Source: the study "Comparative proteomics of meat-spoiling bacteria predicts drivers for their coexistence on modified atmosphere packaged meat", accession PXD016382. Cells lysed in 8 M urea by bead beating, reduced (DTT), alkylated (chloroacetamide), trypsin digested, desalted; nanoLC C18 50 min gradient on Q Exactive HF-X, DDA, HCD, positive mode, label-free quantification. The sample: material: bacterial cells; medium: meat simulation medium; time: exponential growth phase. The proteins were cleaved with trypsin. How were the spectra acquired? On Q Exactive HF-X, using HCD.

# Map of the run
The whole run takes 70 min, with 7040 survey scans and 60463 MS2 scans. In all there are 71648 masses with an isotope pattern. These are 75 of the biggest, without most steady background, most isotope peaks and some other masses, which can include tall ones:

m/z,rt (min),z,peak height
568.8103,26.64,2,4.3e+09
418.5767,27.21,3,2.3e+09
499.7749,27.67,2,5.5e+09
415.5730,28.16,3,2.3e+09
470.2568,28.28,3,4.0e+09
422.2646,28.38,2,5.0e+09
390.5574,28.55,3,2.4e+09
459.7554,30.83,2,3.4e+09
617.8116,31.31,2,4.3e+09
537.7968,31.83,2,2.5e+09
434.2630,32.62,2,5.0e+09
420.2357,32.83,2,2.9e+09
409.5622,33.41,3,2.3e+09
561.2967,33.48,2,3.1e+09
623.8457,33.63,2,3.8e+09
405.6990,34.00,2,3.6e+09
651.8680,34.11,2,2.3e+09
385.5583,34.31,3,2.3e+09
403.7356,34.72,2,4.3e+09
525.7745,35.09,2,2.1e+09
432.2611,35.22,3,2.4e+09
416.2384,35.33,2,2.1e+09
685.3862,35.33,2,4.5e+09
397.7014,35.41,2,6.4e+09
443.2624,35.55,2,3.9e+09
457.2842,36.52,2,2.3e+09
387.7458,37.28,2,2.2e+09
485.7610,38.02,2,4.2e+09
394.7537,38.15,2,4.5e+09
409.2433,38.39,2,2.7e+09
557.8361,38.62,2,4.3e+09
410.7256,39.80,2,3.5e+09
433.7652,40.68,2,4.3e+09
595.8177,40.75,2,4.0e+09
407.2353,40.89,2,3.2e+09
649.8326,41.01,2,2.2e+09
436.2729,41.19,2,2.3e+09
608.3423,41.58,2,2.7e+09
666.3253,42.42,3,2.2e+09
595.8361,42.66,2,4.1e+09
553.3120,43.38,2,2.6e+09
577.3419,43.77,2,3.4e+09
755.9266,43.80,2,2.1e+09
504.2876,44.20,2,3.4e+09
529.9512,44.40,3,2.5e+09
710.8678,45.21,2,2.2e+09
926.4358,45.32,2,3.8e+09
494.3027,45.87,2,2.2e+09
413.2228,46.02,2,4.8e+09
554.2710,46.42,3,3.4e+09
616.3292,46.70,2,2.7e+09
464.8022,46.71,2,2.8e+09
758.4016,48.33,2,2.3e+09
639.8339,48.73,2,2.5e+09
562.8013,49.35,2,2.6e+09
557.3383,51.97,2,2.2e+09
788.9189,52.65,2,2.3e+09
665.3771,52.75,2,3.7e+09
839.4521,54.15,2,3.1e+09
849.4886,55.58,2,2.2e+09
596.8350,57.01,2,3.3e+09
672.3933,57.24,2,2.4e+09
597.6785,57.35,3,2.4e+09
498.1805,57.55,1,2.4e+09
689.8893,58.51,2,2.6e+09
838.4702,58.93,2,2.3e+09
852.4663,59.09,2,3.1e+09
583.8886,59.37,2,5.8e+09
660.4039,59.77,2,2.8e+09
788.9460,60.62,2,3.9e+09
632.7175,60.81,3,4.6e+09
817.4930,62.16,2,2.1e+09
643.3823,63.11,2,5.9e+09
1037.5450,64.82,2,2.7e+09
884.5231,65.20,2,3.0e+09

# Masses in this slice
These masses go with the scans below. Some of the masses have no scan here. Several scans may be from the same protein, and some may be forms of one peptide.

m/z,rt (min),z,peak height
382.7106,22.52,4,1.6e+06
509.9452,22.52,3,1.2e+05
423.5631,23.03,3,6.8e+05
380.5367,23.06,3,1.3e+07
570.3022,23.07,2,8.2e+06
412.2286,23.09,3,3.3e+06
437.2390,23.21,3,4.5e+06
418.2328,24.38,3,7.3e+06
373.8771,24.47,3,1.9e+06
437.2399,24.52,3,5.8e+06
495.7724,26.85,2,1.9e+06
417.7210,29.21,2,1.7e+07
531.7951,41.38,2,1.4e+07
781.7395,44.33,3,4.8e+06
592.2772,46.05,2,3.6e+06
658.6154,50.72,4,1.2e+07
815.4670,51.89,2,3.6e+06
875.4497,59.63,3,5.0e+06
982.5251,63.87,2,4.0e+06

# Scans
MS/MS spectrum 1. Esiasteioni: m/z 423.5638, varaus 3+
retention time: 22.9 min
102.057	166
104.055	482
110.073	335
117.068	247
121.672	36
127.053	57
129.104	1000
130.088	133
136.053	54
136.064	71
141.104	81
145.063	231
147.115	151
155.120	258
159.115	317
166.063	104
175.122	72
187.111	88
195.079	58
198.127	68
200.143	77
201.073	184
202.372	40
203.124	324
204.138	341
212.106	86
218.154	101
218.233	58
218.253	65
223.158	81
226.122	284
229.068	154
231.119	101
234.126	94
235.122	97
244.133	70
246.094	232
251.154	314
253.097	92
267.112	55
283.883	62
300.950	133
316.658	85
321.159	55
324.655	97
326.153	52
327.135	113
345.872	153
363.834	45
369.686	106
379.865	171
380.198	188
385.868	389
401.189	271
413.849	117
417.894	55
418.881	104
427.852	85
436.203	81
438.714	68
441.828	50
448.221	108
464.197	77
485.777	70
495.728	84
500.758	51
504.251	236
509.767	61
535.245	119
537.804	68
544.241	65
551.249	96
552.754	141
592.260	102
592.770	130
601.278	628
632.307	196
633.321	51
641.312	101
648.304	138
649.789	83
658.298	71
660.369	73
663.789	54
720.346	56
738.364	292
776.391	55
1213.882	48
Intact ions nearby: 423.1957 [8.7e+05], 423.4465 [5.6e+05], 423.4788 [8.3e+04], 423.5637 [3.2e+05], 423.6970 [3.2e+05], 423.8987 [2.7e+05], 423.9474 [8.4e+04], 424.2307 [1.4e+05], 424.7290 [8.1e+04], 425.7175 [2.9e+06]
Proposed peptide: LHELKP(+15.99)SEGSR, 0.35
Protein: Large ribosomal subunit protein uL15 (rplO, A0A1D2LJQ8), if the peptide is right
Fragment matches: 175.122: y1+, 448.221: y4+, 648.304: y6+, 324.655: y6++, 776.391: y7+, 509.767: y9++, 385.868: y10+++, 251.154: b2+, 380.198: b3+, 500.758: y9-H2O++, 223.158: a2+, 417.894: parent-NH3+++, 102.057: immonium E, 110.073: immonium H

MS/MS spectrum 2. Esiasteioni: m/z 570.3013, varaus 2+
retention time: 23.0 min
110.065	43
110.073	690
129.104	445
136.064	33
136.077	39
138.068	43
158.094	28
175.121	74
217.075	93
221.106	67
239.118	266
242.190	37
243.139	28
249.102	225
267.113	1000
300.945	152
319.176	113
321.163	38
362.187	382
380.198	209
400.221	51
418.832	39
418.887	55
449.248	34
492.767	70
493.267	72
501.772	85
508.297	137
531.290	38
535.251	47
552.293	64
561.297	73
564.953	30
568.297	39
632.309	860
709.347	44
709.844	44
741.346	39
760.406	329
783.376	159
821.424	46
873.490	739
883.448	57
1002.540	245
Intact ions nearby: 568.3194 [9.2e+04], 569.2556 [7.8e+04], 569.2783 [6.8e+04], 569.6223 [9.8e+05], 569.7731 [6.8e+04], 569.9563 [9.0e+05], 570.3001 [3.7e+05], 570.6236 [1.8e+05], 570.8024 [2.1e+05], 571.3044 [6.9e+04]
Proposed peptide: HELKPSEGSR, 0.99
Protein: Large ribosomal subunit protein uL15 (rplO, A0A1D2LJQ8)
Fragment matches: 175.121: y1+, 319.176: y3+, 535.251: y5+, 632.309: y6+, 760.406: y7+, 873.490: y8+, 1002.540: y9+, 501.772: y9++, 267.113: b2+, 380.198: b3+, 508.297: b4+, 821.424: b7+, 158.094: y1-NH3+, 492.767: y9-H2O++, 249.102: b2-H2O+, 362.187: b3-H2O+, 239.118: a2+, 561.297: parent-H2O++, 242.190: int. LK, 243.139: int. EL, 110.073: immonium H, 493.267: y9-H2O++ iso1

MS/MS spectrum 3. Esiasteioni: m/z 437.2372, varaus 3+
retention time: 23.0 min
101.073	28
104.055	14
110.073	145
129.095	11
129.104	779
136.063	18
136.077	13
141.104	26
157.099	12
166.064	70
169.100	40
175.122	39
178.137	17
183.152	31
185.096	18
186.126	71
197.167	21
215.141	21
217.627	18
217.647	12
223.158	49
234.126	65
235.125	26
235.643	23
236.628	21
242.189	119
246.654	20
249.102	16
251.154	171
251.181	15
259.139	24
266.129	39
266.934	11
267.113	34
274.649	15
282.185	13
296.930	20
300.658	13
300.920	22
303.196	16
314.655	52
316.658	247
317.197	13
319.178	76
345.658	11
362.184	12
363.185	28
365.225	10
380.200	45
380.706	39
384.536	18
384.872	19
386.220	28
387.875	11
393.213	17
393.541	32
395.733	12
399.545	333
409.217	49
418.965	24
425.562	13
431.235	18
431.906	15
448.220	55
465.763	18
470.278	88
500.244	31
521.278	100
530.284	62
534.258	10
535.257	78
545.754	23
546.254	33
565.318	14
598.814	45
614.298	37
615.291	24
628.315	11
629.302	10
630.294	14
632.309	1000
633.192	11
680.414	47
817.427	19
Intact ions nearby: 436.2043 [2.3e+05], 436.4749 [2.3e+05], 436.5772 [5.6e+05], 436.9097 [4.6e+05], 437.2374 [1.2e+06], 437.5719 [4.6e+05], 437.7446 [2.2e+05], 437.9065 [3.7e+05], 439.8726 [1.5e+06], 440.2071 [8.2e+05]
Against scan 2, the neutral mass is about 170.10 Da heavier. Shared peaks include scan 2's y1+, y3+, y5+ and y6+.
Proposed peptide: LHELK(+57.02)PSEGSR, 0.90
Protein: Large ribosomal subunit protein uL15 (rplO, A0A1D2LJQ8)
Fragment matches: 175.122: y1+, 319.178: y3+, 448.220: y4+, 535.257: y5+, 632.309: y6+, 316.658: y6++, 817.427: y7+, 409.217: y7++, 465.763: y8++, 530.284: y9++, 598.814: y10++, 399.545: y10+++, 251.154: b2+, 380.200: b3+, 614.298: y6-H2O+, 615.291: y6-NH3+, 521.278: y9-H2O++, 362.184: b3-H2O+, 223.158: a2+, 431.235: parent-H2O+++, 157.099: int. PS-CO, 185.096: int. PS, 249.102: int. HE-H2O, 267.113: int. HE, 565.318: int. HELK(+57.02), 110.073: immonium H

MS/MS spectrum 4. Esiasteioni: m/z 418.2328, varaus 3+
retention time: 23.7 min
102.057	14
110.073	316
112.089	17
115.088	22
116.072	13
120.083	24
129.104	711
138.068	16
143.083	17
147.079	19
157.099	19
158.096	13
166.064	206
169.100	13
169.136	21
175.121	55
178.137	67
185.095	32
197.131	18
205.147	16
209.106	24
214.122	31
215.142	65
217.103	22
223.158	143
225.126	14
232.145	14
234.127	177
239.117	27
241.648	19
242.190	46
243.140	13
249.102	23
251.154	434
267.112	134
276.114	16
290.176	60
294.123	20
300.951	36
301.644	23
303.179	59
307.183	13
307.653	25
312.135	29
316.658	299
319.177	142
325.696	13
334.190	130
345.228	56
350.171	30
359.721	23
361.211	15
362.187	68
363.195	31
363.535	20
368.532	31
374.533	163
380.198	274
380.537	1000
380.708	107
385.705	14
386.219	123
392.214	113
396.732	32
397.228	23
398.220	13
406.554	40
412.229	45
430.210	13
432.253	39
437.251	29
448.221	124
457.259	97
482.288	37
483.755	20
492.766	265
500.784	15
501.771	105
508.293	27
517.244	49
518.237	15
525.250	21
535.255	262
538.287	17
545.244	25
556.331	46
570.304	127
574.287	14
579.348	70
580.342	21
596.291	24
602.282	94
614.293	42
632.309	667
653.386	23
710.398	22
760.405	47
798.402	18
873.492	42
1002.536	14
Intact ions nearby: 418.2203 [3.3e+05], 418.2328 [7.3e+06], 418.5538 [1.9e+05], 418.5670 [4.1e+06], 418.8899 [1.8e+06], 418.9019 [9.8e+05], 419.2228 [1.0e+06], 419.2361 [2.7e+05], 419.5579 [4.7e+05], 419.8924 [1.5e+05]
Compared with scan 3, this peptide measures about 57.01 Da lighter. Shared peaks include that scan's b2+, b3+, y1+, y3+, y4+, y5+, y6+ and y6++. Shifted by that mass, divided by the ion's charge: that scan's y7+ to 760.405, y7++ to 380.708, y8++ to 437.251, y9++ to 501.771, y10++ to 570.304.
Proposed peptide: LHELKPSEGSR, 0.99
Protein: Large ribosomal subunit protein uL15 (rplO, A0A1D2LJQ8)
Fragment matches: 175.121: y1+, 319.177: y3+, 448.221: y4+, 535.255: y5+, 632.309: y6+, 316.658: y6++, 760.405: y7+, 380.708: y7++, 873.492: y8+, 437.251: y8++, 1002.536: y9+, 501.771: y9++, 570.304: y10++, 380.537: y10+++, 251.154: b2+, 380.198: b3+, 359.721: b6++, 158.096: y1-NH3+, 430.210: y4-H2O+, 517.244: y5-H2O+, 614.293: y6-H2O+, 307.653: y6-H2O++, 492.766: y9-H2O++, 362.187: b3-H2O+, 223.158: a2+, 412.229: parent-H2O+++, 157.099: int. PS-CO, 185.095: int. PS, 215.142: int. EL-CO, 225.126: int. EL-H2O, 239.117: int. HE-CO, 242.190: int. LK, 243.140: int. EL, 249.102: int. HE-H2O, 267.112: int. HE, 508.293: int. HELK, 102.057: immonium E, 110.073: immonium H, 112.089: immonium R-NH3
Probable second peptide in the scan: RPGSM(+15.99)GPVAPNR, charge 3, m/z 418.89; its peaks: 386.219: y3+, 398.220: b4+, 457.259: y4+, 556.331: y5+, 602.282: b6+, 653.386: y6+, 798.402: b8+

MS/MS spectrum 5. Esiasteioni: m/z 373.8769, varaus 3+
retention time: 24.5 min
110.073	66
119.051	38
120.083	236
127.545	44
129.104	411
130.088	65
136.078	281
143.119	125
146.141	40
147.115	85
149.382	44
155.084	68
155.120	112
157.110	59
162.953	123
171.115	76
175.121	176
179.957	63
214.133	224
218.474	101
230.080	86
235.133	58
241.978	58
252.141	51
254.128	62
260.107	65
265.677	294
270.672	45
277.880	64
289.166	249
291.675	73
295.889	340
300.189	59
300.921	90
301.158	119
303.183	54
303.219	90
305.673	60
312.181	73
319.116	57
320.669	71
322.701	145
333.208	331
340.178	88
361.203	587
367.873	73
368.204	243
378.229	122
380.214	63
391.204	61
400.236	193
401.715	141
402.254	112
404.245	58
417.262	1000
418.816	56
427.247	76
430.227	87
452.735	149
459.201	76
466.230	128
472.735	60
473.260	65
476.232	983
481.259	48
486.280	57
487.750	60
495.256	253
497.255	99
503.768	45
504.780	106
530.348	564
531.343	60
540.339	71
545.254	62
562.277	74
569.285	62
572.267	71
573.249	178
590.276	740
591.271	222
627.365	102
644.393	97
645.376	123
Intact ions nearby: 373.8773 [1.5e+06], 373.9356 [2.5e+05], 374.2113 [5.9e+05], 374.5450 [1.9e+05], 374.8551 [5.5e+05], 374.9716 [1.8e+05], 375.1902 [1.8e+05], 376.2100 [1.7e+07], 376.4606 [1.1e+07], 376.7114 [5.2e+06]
Proposed peptide: RGFN(+0.98)NINRK, 0.98
Protein: Large ribosomal subunit protein uL15 (rplO, A0A1D2LJQ8)
Fragment matches: 147.115: y1+, 303.219: y2+, 417.262: y3+, 530.348: y4+, 265.677: y4++, 644.393: y5+, 322.701: y5++, 380.214: y6++, 214.133: b2+, 361.203: b3+, 476.232: b4+, 590.276: b5+, 129.104: y1-H2O+, 130.088: y1-NH3+, 400.236: y3-NH3+, 627.365: y5-NH3+, 459.201: b4-NH3+, 572.267: b5-H2O+, 573.249: b5-NH3+, 333.208: a3+, 562.277: a5+, 367.873: parent-H2O+++, 368.204: parent-NH3+++, 230.080: int. N(+0.98)N, 120.083: immonium F

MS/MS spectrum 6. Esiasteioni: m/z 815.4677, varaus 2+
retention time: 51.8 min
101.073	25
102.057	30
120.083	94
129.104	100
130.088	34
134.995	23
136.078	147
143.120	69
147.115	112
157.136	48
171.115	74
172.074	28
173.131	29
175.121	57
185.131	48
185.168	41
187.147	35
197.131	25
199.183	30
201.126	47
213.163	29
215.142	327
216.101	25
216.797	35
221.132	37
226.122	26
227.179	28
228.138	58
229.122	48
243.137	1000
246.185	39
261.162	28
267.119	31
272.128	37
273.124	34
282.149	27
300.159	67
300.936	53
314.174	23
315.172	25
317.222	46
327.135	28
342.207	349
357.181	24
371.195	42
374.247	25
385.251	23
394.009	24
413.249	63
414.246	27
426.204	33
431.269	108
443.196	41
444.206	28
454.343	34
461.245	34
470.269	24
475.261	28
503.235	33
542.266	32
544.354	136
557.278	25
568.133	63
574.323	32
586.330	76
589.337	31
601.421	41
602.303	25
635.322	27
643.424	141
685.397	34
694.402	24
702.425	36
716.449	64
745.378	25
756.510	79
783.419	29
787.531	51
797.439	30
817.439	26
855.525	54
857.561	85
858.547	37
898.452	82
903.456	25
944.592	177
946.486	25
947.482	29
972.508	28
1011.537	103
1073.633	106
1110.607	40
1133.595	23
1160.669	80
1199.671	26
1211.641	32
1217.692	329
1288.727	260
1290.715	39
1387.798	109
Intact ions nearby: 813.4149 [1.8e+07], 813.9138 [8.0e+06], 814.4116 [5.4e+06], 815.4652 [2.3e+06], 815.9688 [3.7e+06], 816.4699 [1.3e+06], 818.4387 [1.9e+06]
Proposed peptide: IEVAGSESTIVLNAVK, 0.99
Protein: YdbS-like PH domain-containing protein (CNY62_09350, A0A1D2KYB3)
Fragment matches: 147.115: y1+, 246.185: y2+, 317.222: y3+, 431.269: y4+, 544.354: y5+, 643.424: y6+, 756.510: y7+, 857.561: y8+, 944.592: y9+, 1073.633: y10+, 1160.669: y11+, 1217.692: y12+, 1288.727: y13+, 1387.798: y14+, 694.402: y14++, 243.137: b2+, 342.207: b3+, 413.249: b4+, 470.269: b5+, 1199.671: b12+, 129.104: y1-H2O+, 130.088: y1-NH3+, 685.397: y14-H2O++, 215.142: a2+, 385.251: a4+, 143.120: int. VA-CO, 171.115: int. VA, 185.168: int. IV-CO, 201.126: int. EV-CO, 213.163: int. IV, 216.101: int. AGS, 228.138: int. LN, 229.122: int. EV, 282.149: int. EVA-H2O, 300.159: int. EVA, 315.172: int. VAGS, 357.181: int. EVAG, 102.057: immonium E

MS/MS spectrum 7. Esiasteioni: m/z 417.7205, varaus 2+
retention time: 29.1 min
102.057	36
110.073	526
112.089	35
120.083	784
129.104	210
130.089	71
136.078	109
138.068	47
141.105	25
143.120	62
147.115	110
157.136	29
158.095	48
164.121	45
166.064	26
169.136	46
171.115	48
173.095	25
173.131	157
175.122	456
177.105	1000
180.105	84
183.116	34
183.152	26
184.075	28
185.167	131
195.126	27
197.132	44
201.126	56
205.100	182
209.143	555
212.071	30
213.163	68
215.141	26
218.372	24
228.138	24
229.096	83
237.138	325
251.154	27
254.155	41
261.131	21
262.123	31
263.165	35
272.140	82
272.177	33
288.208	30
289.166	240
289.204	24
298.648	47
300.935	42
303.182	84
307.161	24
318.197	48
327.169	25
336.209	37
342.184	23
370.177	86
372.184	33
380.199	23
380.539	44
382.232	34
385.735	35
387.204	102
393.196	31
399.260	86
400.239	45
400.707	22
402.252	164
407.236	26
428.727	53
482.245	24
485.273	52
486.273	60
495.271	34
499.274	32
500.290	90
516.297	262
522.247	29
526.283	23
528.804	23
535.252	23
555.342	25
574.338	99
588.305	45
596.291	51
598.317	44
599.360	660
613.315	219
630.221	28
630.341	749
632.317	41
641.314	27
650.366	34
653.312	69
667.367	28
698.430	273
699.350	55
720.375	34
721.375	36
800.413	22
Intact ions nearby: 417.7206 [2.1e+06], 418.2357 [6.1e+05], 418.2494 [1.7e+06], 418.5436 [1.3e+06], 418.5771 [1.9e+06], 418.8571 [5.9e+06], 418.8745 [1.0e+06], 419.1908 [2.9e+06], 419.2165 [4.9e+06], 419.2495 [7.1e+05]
Proposed peptide: GFNNINR, 0.99
Protein: Large ribosomal subunit protein uL15 (rplO, A0A1D2LJQ8)
Fragment matches: 175.122: y1+, 289.166: y2+, 402.252: y3+, 516.297: y4+, 630.341: y5+, 205.100: b2+, 158.095: y1-NH3+, 272.140: y2-NH3+, 499.274: y4-NH3+, 613.315: y5-NH3+, 307.161: y5-NH3++, 177.105: a2+, 228.138: int. NI, 229.096: int. NN, 262.123: int. FN, 342.184: int. NNI, 112.089: immonium R-NH3, 120.083: immonium F
Probable second peptide in the scan: HVVIPDR, charge 2, m/z 418.25; its peaks: 237.138: b2+, 336.209: b3+, 387.204: y3+, 500.290: y4+, 599.360: y5+, 698.430: y6+

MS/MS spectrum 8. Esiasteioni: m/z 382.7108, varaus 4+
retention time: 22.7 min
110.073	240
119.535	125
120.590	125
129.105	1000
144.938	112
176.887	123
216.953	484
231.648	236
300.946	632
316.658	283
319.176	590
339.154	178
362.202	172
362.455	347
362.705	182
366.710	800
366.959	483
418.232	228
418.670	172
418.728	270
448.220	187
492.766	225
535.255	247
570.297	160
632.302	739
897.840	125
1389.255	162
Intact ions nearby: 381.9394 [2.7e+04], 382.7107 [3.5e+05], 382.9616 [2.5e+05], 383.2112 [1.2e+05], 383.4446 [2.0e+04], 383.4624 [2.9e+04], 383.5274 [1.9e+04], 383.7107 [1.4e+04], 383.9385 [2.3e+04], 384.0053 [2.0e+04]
Compared with scan 3, this peptide measures about 218.12 Da heavier. The peaks in common include that scan's y3+, y4+, y5+, y6+ and y6++.
Proposed peptide: M(+15.99)KLHELKPSEGSR, 0.99
Protein: Large ribosomal subunit protein uL15 (rplO, A0A1D2LJQ8)
Fragment matches: 319.176: y3+, 448.220: y4+, 535.255: y5+, 632.302: y6+, 316.658: y6++, 570.297: y10++, 418.232: y11+++, 492.766: y9-H2O++, 366.710: parent-CH4SO++++, 110.073: immonium H, 366.959: parent-CH4SO++++ iso1

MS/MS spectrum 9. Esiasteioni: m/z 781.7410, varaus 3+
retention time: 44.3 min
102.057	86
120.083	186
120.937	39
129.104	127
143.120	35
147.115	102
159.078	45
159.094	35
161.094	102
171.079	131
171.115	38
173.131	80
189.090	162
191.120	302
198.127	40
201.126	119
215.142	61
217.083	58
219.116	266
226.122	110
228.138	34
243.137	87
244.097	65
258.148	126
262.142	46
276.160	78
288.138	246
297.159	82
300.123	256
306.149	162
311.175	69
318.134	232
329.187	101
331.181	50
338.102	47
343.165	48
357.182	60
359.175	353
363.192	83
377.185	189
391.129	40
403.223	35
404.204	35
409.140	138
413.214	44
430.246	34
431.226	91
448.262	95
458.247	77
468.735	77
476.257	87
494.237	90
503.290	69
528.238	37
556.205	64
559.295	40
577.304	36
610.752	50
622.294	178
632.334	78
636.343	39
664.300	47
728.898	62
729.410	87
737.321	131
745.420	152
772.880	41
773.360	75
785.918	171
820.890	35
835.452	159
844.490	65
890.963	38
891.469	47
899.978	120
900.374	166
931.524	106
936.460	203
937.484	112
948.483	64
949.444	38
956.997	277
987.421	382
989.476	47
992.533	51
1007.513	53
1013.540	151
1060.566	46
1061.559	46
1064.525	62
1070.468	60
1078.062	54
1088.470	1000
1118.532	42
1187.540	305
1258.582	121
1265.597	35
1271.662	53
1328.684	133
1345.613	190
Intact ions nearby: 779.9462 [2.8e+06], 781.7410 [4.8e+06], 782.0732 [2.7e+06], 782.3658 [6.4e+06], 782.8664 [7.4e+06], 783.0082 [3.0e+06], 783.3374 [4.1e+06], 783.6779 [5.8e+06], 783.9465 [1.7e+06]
Proposed peptide: TSELNEVNKGPNESVIENIEK, 0.99
Protein: YdbS-like PH domain-containing protein (CNY62_09350, A0A1D2KYB3)
Fragment matches: 147.115: y1+, 276.160: y2+, 503.290: y4+, 632.334: y5+, 745.420: y6+, 844.490: y7+, 931.524: y8+, 1060.566: y9+, 1271.662: y11+, 636.343: y11++, 1328.684: y12+, 728.898: y13++, 785.918: y14++, 835.452: y15++, 899.978: y16++, 956.997: y17++, 1013.540: y18++, 1078.062: y19++, 189.090: b2+, 318.134: b3+, 129.104: y1-H2O+, 258.148: y2-H2O+, 890.963: y16-H2O++, 891.469: y16-NH3++, 948.483: y17-NH3++, 171.079: b2-H2O+, 300.123: b3-H2O+, 528.238: b5-NH3+, 161.094: a2+, 343.165: int. NEV, 357.182: int. ELN, 102.057: immonium E
Probable second peptide in the scan: AFSAVTSYDGAMTDK, charge 2, m/z 782.37; its peaks: 219.116: b2+, 262.142: y2+, 306.149: b3+, 363.192: y3+, 377.185: b4+, 476.257: b5+, 494.237: y4+, 577.304: b6+, 622.294: y6+, 737.321: y7+, 987.421: y9+, 1088.470: y10+, 1187.540: y11+, 1258.582: y12+, 1345.613: y13+

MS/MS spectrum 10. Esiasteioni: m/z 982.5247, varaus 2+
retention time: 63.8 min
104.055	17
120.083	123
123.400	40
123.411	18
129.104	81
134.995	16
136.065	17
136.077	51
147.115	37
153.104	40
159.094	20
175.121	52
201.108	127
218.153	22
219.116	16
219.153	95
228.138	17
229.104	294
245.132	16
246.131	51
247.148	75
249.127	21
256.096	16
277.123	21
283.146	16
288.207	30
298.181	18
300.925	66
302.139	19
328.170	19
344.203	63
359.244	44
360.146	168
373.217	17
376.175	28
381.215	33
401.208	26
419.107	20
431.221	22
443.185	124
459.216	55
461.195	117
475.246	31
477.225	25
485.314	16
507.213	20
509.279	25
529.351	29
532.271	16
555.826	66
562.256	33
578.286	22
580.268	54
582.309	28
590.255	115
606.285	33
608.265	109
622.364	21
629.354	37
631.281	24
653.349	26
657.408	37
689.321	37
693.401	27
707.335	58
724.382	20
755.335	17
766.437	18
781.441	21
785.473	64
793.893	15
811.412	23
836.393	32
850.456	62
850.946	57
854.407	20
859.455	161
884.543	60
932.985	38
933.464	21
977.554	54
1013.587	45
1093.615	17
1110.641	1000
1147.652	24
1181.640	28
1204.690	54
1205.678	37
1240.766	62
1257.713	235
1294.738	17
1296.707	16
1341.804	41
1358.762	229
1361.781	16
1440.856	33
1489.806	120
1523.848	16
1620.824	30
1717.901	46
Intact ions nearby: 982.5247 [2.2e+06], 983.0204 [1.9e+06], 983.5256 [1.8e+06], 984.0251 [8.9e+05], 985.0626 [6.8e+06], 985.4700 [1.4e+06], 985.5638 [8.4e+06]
Proposed peptide: VFPMMTFPEVQQGLALR, 0.99
Protein: YdbS-like PH domain-containing protein (CNY62_09350, A0A1D2KYB3)
Fragment matches: 175.121: y1+, 288.207: y2+, 359.244: y3+, 529.351: y5+, 657.408: y6+, 785.473: y7+, 884.543: y8+, 1013.587: y9+, 1110.641: y10+, 555.826: y10++, 1257.713: y11+, 629.354: y11++, 1358.762: y12+, 1489.806: y13+, 1717.901: y15+, 859.455: y15++, 932.985: y16++, 247.148: b2+, 344.203: b3+, 475.246: b4+, 606.285: b5+, 707.335: b6+, 854.407: b7+, 1093.615: y10-NH3+, 850.456: y15-H2O++, 850.946: y15-NH3++, 689.321: b6-H2O+, 836.393: b7-H2O+, 219.153: a2+, 578.286: a5+, 201.108: int. PM-CO, 228.138: int. VQ, 229.104: int. PM, 245.132: int. FP, 249.127: int. TF, 360.146: int. PMM, 376.175: int. FPM, 461.195: int. PMMT, 477.225: int. MTFP, 507.213: int. FPMM, 608.265: int. PMMTF, 104.055: immonium M, 120.083: immonium F

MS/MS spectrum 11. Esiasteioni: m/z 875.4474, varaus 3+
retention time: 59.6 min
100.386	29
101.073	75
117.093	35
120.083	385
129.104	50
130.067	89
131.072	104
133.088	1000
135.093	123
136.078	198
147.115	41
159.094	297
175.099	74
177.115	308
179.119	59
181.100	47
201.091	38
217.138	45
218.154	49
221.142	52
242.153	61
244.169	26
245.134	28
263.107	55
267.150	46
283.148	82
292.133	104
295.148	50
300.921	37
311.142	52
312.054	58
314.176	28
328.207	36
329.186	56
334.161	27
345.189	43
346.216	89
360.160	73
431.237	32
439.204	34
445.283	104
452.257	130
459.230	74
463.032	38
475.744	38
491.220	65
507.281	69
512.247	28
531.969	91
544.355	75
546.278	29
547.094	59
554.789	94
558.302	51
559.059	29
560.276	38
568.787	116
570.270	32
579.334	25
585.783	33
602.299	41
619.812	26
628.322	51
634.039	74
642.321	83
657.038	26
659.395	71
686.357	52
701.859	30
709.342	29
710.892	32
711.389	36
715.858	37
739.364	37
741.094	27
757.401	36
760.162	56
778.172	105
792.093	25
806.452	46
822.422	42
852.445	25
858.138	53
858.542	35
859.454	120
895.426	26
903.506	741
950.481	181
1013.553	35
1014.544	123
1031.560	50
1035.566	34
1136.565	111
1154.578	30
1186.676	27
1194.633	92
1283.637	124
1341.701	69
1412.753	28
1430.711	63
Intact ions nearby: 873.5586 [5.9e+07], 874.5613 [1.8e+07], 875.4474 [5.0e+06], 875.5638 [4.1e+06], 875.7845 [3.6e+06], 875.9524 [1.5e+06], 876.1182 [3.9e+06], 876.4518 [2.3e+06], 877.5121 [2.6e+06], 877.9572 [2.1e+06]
Proposed peptide: IQSIHDQQWFFYQPFDVVQAK, 0.99
Protein: YdbS-like PH domain-containing protein (CNY62_09350, A0A1D2KYB3)
Fragment matches: 147.115: y1+, 218.154: y2+, 346.216: y3+, 445.283: y4+, 544.355: y5+, 806.452: y7+, 903.506: y8+, 452.257: y8++, 1031.560: y9+, 1194.633: y10+, 1341.701: y11+, 242.153: b2+, 329.186: b3+, 579.334: b5+, 822.422: b7+, 950.481: b8+, 475.744: b8++, 1136.565: b9+, 568.787: b9++, 1283.637: b10+, 642.321: b10++, 1430.711: b11+, 715.858: b11++, 129.104: y1-H2O+, 1013.553: y9-H2O+, 1014.544: y9-NH3+, 507.281: y9-H2O++, 560.276: b9-NH3++, 217.138: int. PF-CO, 245.134: int. PF, 263.107: int. FD, 283.148: int. FY-CO, 292.133: int. YQ, 295.148: int. FF, 311.142: int. FY, 314.176: int. DVV, 334.161: int. WF, 360.160: int. PFD, 439.204: int. FYQ, 459.230: int. PFDV, 558.302: int. PFDVV, 686.357: int. PFDVVQ, 101.073: immonium Q, 120.083: immonium F, 136.078: immonium Y, 159.094: immonium W

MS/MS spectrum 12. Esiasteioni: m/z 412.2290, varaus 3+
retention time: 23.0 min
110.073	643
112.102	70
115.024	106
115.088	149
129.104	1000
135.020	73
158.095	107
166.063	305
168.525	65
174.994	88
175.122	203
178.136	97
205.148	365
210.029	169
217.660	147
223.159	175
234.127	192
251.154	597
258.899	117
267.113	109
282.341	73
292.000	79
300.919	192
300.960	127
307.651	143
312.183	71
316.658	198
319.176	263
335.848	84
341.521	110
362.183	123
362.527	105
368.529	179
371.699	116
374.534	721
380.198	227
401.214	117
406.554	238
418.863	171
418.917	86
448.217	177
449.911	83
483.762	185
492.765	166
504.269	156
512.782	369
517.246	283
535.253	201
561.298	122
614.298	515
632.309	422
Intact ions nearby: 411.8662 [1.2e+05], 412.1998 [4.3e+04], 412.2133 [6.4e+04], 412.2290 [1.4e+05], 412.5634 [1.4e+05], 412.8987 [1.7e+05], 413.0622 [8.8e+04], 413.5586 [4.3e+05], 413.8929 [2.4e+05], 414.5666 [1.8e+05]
Proposed peptide: unidentified

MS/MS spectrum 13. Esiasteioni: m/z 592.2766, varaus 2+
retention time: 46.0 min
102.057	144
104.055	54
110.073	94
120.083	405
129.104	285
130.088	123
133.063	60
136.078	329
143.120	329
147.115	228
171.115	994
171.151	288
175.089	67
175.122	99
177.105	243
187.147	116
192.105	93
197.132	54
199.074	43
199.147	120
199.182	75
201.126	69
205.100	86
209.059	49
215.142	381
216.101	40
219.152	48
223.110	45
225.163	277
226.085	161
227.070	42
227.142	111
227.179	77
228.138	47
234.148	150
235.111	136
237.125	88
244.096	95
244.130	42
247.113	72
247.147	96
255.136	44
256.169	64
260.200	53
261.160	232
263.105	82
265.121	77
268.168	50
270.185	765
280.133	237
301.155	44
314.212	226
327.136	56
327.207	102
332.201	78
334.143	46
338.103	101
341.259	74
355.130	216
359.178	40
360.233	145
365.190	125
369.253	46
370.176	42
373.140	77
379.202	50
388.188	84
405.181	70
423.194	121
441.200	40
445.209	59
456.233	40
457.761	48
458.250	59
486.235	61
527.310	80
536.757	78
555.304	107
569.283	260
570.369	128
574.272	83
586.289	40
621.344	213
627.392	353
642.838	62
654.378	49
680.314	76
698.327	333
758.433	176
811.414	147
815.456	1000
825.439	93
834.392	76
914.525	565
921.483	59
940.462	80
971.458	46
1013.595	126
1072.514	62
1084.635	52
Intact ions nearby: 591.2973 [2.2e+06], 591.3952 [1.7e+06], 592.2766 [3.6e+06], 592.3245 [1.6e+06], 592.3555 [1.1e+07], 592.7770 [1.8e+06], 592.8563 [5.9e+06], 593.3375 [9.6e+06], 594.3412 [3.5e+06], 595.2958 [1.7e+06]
Proposed peptide: ENEIEGFMSK, 0.99
Protein: YdbS-like PH domain-containing protein (CNY62_09350, A0A1D2KYB3)
Fragment matches: 147.115: y1+, 234.148: y2+, 365.190: y3+, 569.283: y5+, 698.327: y6+, 811.414: y7+, 940.462: y8+, 244.096: b2+, 373.140: b3+, 129.104: y1-H2O+, 130.088: y1-NH3+, 680.314: y6-H2O+, 226.085: b2-H2O+, 227.070: b2-NH3+, 355.130: b3-H2O+, 102.057: a1+, 216.101: a2+, 104.055: immonium M, 120.083: immonium F
Probable second peptide in the scan: VAVVGMGPIVNK, charge 2, m/z 592.36; its peaks: 171.115: b2+, 261.160: y2+, 270.185: b3+, 369.253: b4+, 570.369: y5+, 627.392: y6+, 758.433: y7+, 815.456: y8+, 914.525: y9+, 1013.595: y10+, 1084.635: y11+

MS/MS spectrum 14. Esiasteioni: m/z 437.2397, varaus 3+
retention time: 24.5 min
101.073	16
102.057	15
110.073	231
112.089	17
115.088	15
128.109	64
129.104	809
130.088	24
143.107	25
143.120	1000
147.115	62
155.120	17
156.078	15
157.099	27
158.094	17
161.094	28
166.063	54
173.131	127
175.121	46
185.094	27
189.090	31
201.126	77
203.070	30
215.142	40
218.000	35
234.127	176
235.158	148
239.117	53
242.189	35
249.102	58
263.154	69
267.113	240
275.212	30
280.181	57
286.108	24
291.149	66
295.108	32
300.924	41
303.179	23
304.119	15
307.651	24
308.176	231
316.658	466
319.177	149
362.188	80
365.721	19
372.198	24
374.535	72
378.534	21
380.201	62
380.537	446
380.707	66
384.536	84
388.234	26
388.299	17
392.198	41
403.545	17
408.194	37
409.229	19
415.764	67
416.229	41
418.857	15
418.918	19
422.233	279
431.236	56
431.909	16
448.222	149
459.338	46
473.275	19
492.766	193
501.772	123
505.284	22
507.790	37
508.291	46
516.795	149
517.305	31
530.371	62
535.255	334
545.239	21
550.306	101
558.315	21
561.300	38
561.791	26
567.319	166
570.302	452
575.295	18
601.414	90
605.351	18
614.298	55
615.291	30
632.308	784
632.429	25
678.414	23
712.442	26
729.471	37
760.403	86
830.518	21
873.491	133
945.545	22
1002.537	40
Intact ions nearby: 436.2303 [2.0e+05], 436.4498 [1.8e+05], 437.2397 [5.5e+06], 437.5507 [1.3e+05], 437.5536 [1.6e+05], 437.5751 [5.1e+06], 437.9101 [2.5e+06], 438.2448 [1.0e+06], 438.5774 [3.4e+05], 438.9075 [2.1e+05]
Same precursor as scan 3, but 2 min later. A modification may sit on another residue here, which would move the fragments between the two sites. The peaks in common include scan 3's y1+, y3+, y4+, y5+, y6+ and y6++.
Proposed peptide: (+57.02)-LHELKPSEGSR, 0.80
Protein: Large ribosomal subunit protein uL15 (rplO, A0A1D2LJQ8), if the peptide is right
Fragment matches: 175.121: y1+, 319.177: y3+, 448.222: y4+, 535.255: y5+, 632.308: y6+, 316.658: y6++, 760.403: y7+, 380.707: y7++, 873.491: y8+, 1002.537: y9+, 501.772: y9++, 570.302: y10++, 380.537: y10+++, 308.176: b2+, 550.306: b4+, 388.234: b6++, 158.094: y1-NH3+, 614.298: y6-H2O+, 307.651: y6-H2O++, 492.766: y9-H2O++, 561.300: y10-H2O++, 561.791: y10-NH3++, 143.120: a1+, 280.181: a2+, 409.229: a3+, 431.236: parent-H2O+++, 157.099: int. PS-CO, 185.094: int. PS, 239.117: int. HE-CO, 242.189: int. LK, 249.102: int. HE-H2O, 267.113: int. HE, 362.188: int. HEL-H2O, 380.201: int. HEL, 508.291: int. HELK, 102.057: immonium E, 110.073: immonium H, 112.089: immonium R-NH3

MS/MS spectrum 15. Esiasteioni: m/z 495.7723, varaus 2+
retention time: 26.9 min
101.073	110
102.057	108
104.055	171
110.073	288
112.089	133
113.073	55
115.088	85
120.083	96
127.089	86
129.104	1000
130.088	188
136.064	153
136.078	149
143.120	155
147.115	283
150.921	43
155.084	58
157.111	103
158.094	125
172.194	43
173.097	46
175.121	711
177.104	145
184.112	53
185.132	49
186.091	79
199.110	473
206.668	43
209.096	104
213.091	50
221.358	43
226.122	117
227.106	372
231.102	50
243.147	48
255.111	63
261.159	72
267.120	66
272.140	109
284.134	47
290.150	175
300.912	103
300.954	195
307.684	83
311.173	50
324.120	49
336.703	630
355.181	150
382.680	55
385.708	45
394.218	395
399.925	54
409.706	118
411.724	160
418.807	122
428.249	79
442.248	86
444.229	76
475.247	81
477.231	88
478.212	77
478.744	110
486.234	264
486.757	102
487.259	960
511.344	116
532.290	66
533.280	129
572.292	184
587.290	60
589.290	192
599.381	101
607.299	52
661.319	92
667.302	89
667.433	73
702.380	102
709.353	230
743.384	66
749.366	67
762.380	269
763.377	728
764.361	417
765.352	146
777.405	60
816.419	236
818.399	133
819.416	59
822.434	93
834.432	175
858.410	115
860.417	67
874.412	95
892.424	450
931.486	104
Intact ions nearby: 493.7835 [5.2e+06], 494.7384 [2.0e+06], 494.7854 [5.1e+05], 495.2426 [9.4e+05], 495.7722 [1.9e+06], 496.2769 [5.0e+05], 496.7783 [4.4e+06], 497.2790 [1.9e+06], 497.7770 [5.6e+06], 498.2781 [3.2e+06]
Proposed peptide: RGFNNINR, 0.99
Protein: Large ribosomal subunit protein uL15 (rplO, A0A1D2LJQ8)
Fragment matches: 175.121: y1+, 777.405: y6+, 834.432: y7+, 475.247: b4+, 589.290: b5+, 702.380: b6+, 816.419: b7+, 157.111: y1-H2O+, 158.094: y1-NH3+, 272.140: y2-NH3+, 487.259: parent-NH3++, 112.089: immonium R-NH3, 120.083: immonium F

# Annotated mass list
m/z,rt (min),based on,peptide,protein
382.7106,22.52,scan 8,M(+15.99)KLHELKPSEGSR,rplO
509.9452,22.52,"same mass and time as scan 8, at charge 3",M(+15.99)KLHELKPSEGSR,rplO
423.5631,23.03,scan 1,LHELKP(+15.99)SEGSR (only a guess),"rplO, if the peptide is right"
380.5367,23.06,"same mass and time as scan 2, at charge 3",HELKPSEGSR,rplO
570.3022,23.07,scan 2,HELKPSEGSR,rplO
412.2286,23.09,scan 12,unknown,-
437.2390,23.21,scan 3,LHELK(+57.02)PSEGSR,rplO
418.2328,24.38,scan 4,LHELKPSEGSR,rplO
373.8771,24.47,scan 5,RGFN(+0.98)NINRK,rplO
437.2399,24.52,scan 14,(+57.02)-LHELKPSEGSR (uncertain),"rplO, if the peptide is right"
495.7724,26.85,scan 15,RGFNNINR,rplO
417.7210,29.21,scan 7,GFNNINR,rplO
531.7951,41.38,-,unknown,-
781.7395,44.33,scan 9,TSELNEVNKGPNESVIENIEK,YdbS-like PH domain-containing protein (A0A1D2KYB3)
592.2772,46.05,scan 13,ENEIEGFMSK,YdbS-like PH domain-containing protein (A0A1D2KYB3)
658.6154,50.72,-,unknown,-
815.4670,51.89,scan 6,IEVAGSESTIVLNAVK,YdbS-like PH domain-containing protein (A0A1D2KYB3)
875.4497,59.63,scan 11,IQSIHDQQWFFYQPFDVVQAK,YdbS-like PH domain-containing protein (A0A1D2KYB3)
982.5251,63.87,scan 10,VFPMMTFPEVQQGLALR,YdbS-like PH domain-containing protein (A0A1D2KYB3)

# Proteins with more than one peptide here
- Scans 2, 3, 4, 5, 7, 8 and 15: 6 peptides of Large ribosomal subunit protein uL15 (rplO, A0A1D2LJQ8). These scans cover residues 1-13 and 64-72 of its 146 residues. Scans 1 and 14 may belong here too.
- Scans 6, 9, 10, 11 and 13: 5 peptides of YdbS-like PH domain-containing protein (CNY62_09350, A0A1D2KYB3). These scans cover residues 99-135, 155-175 and 329-355 of its 485 residues.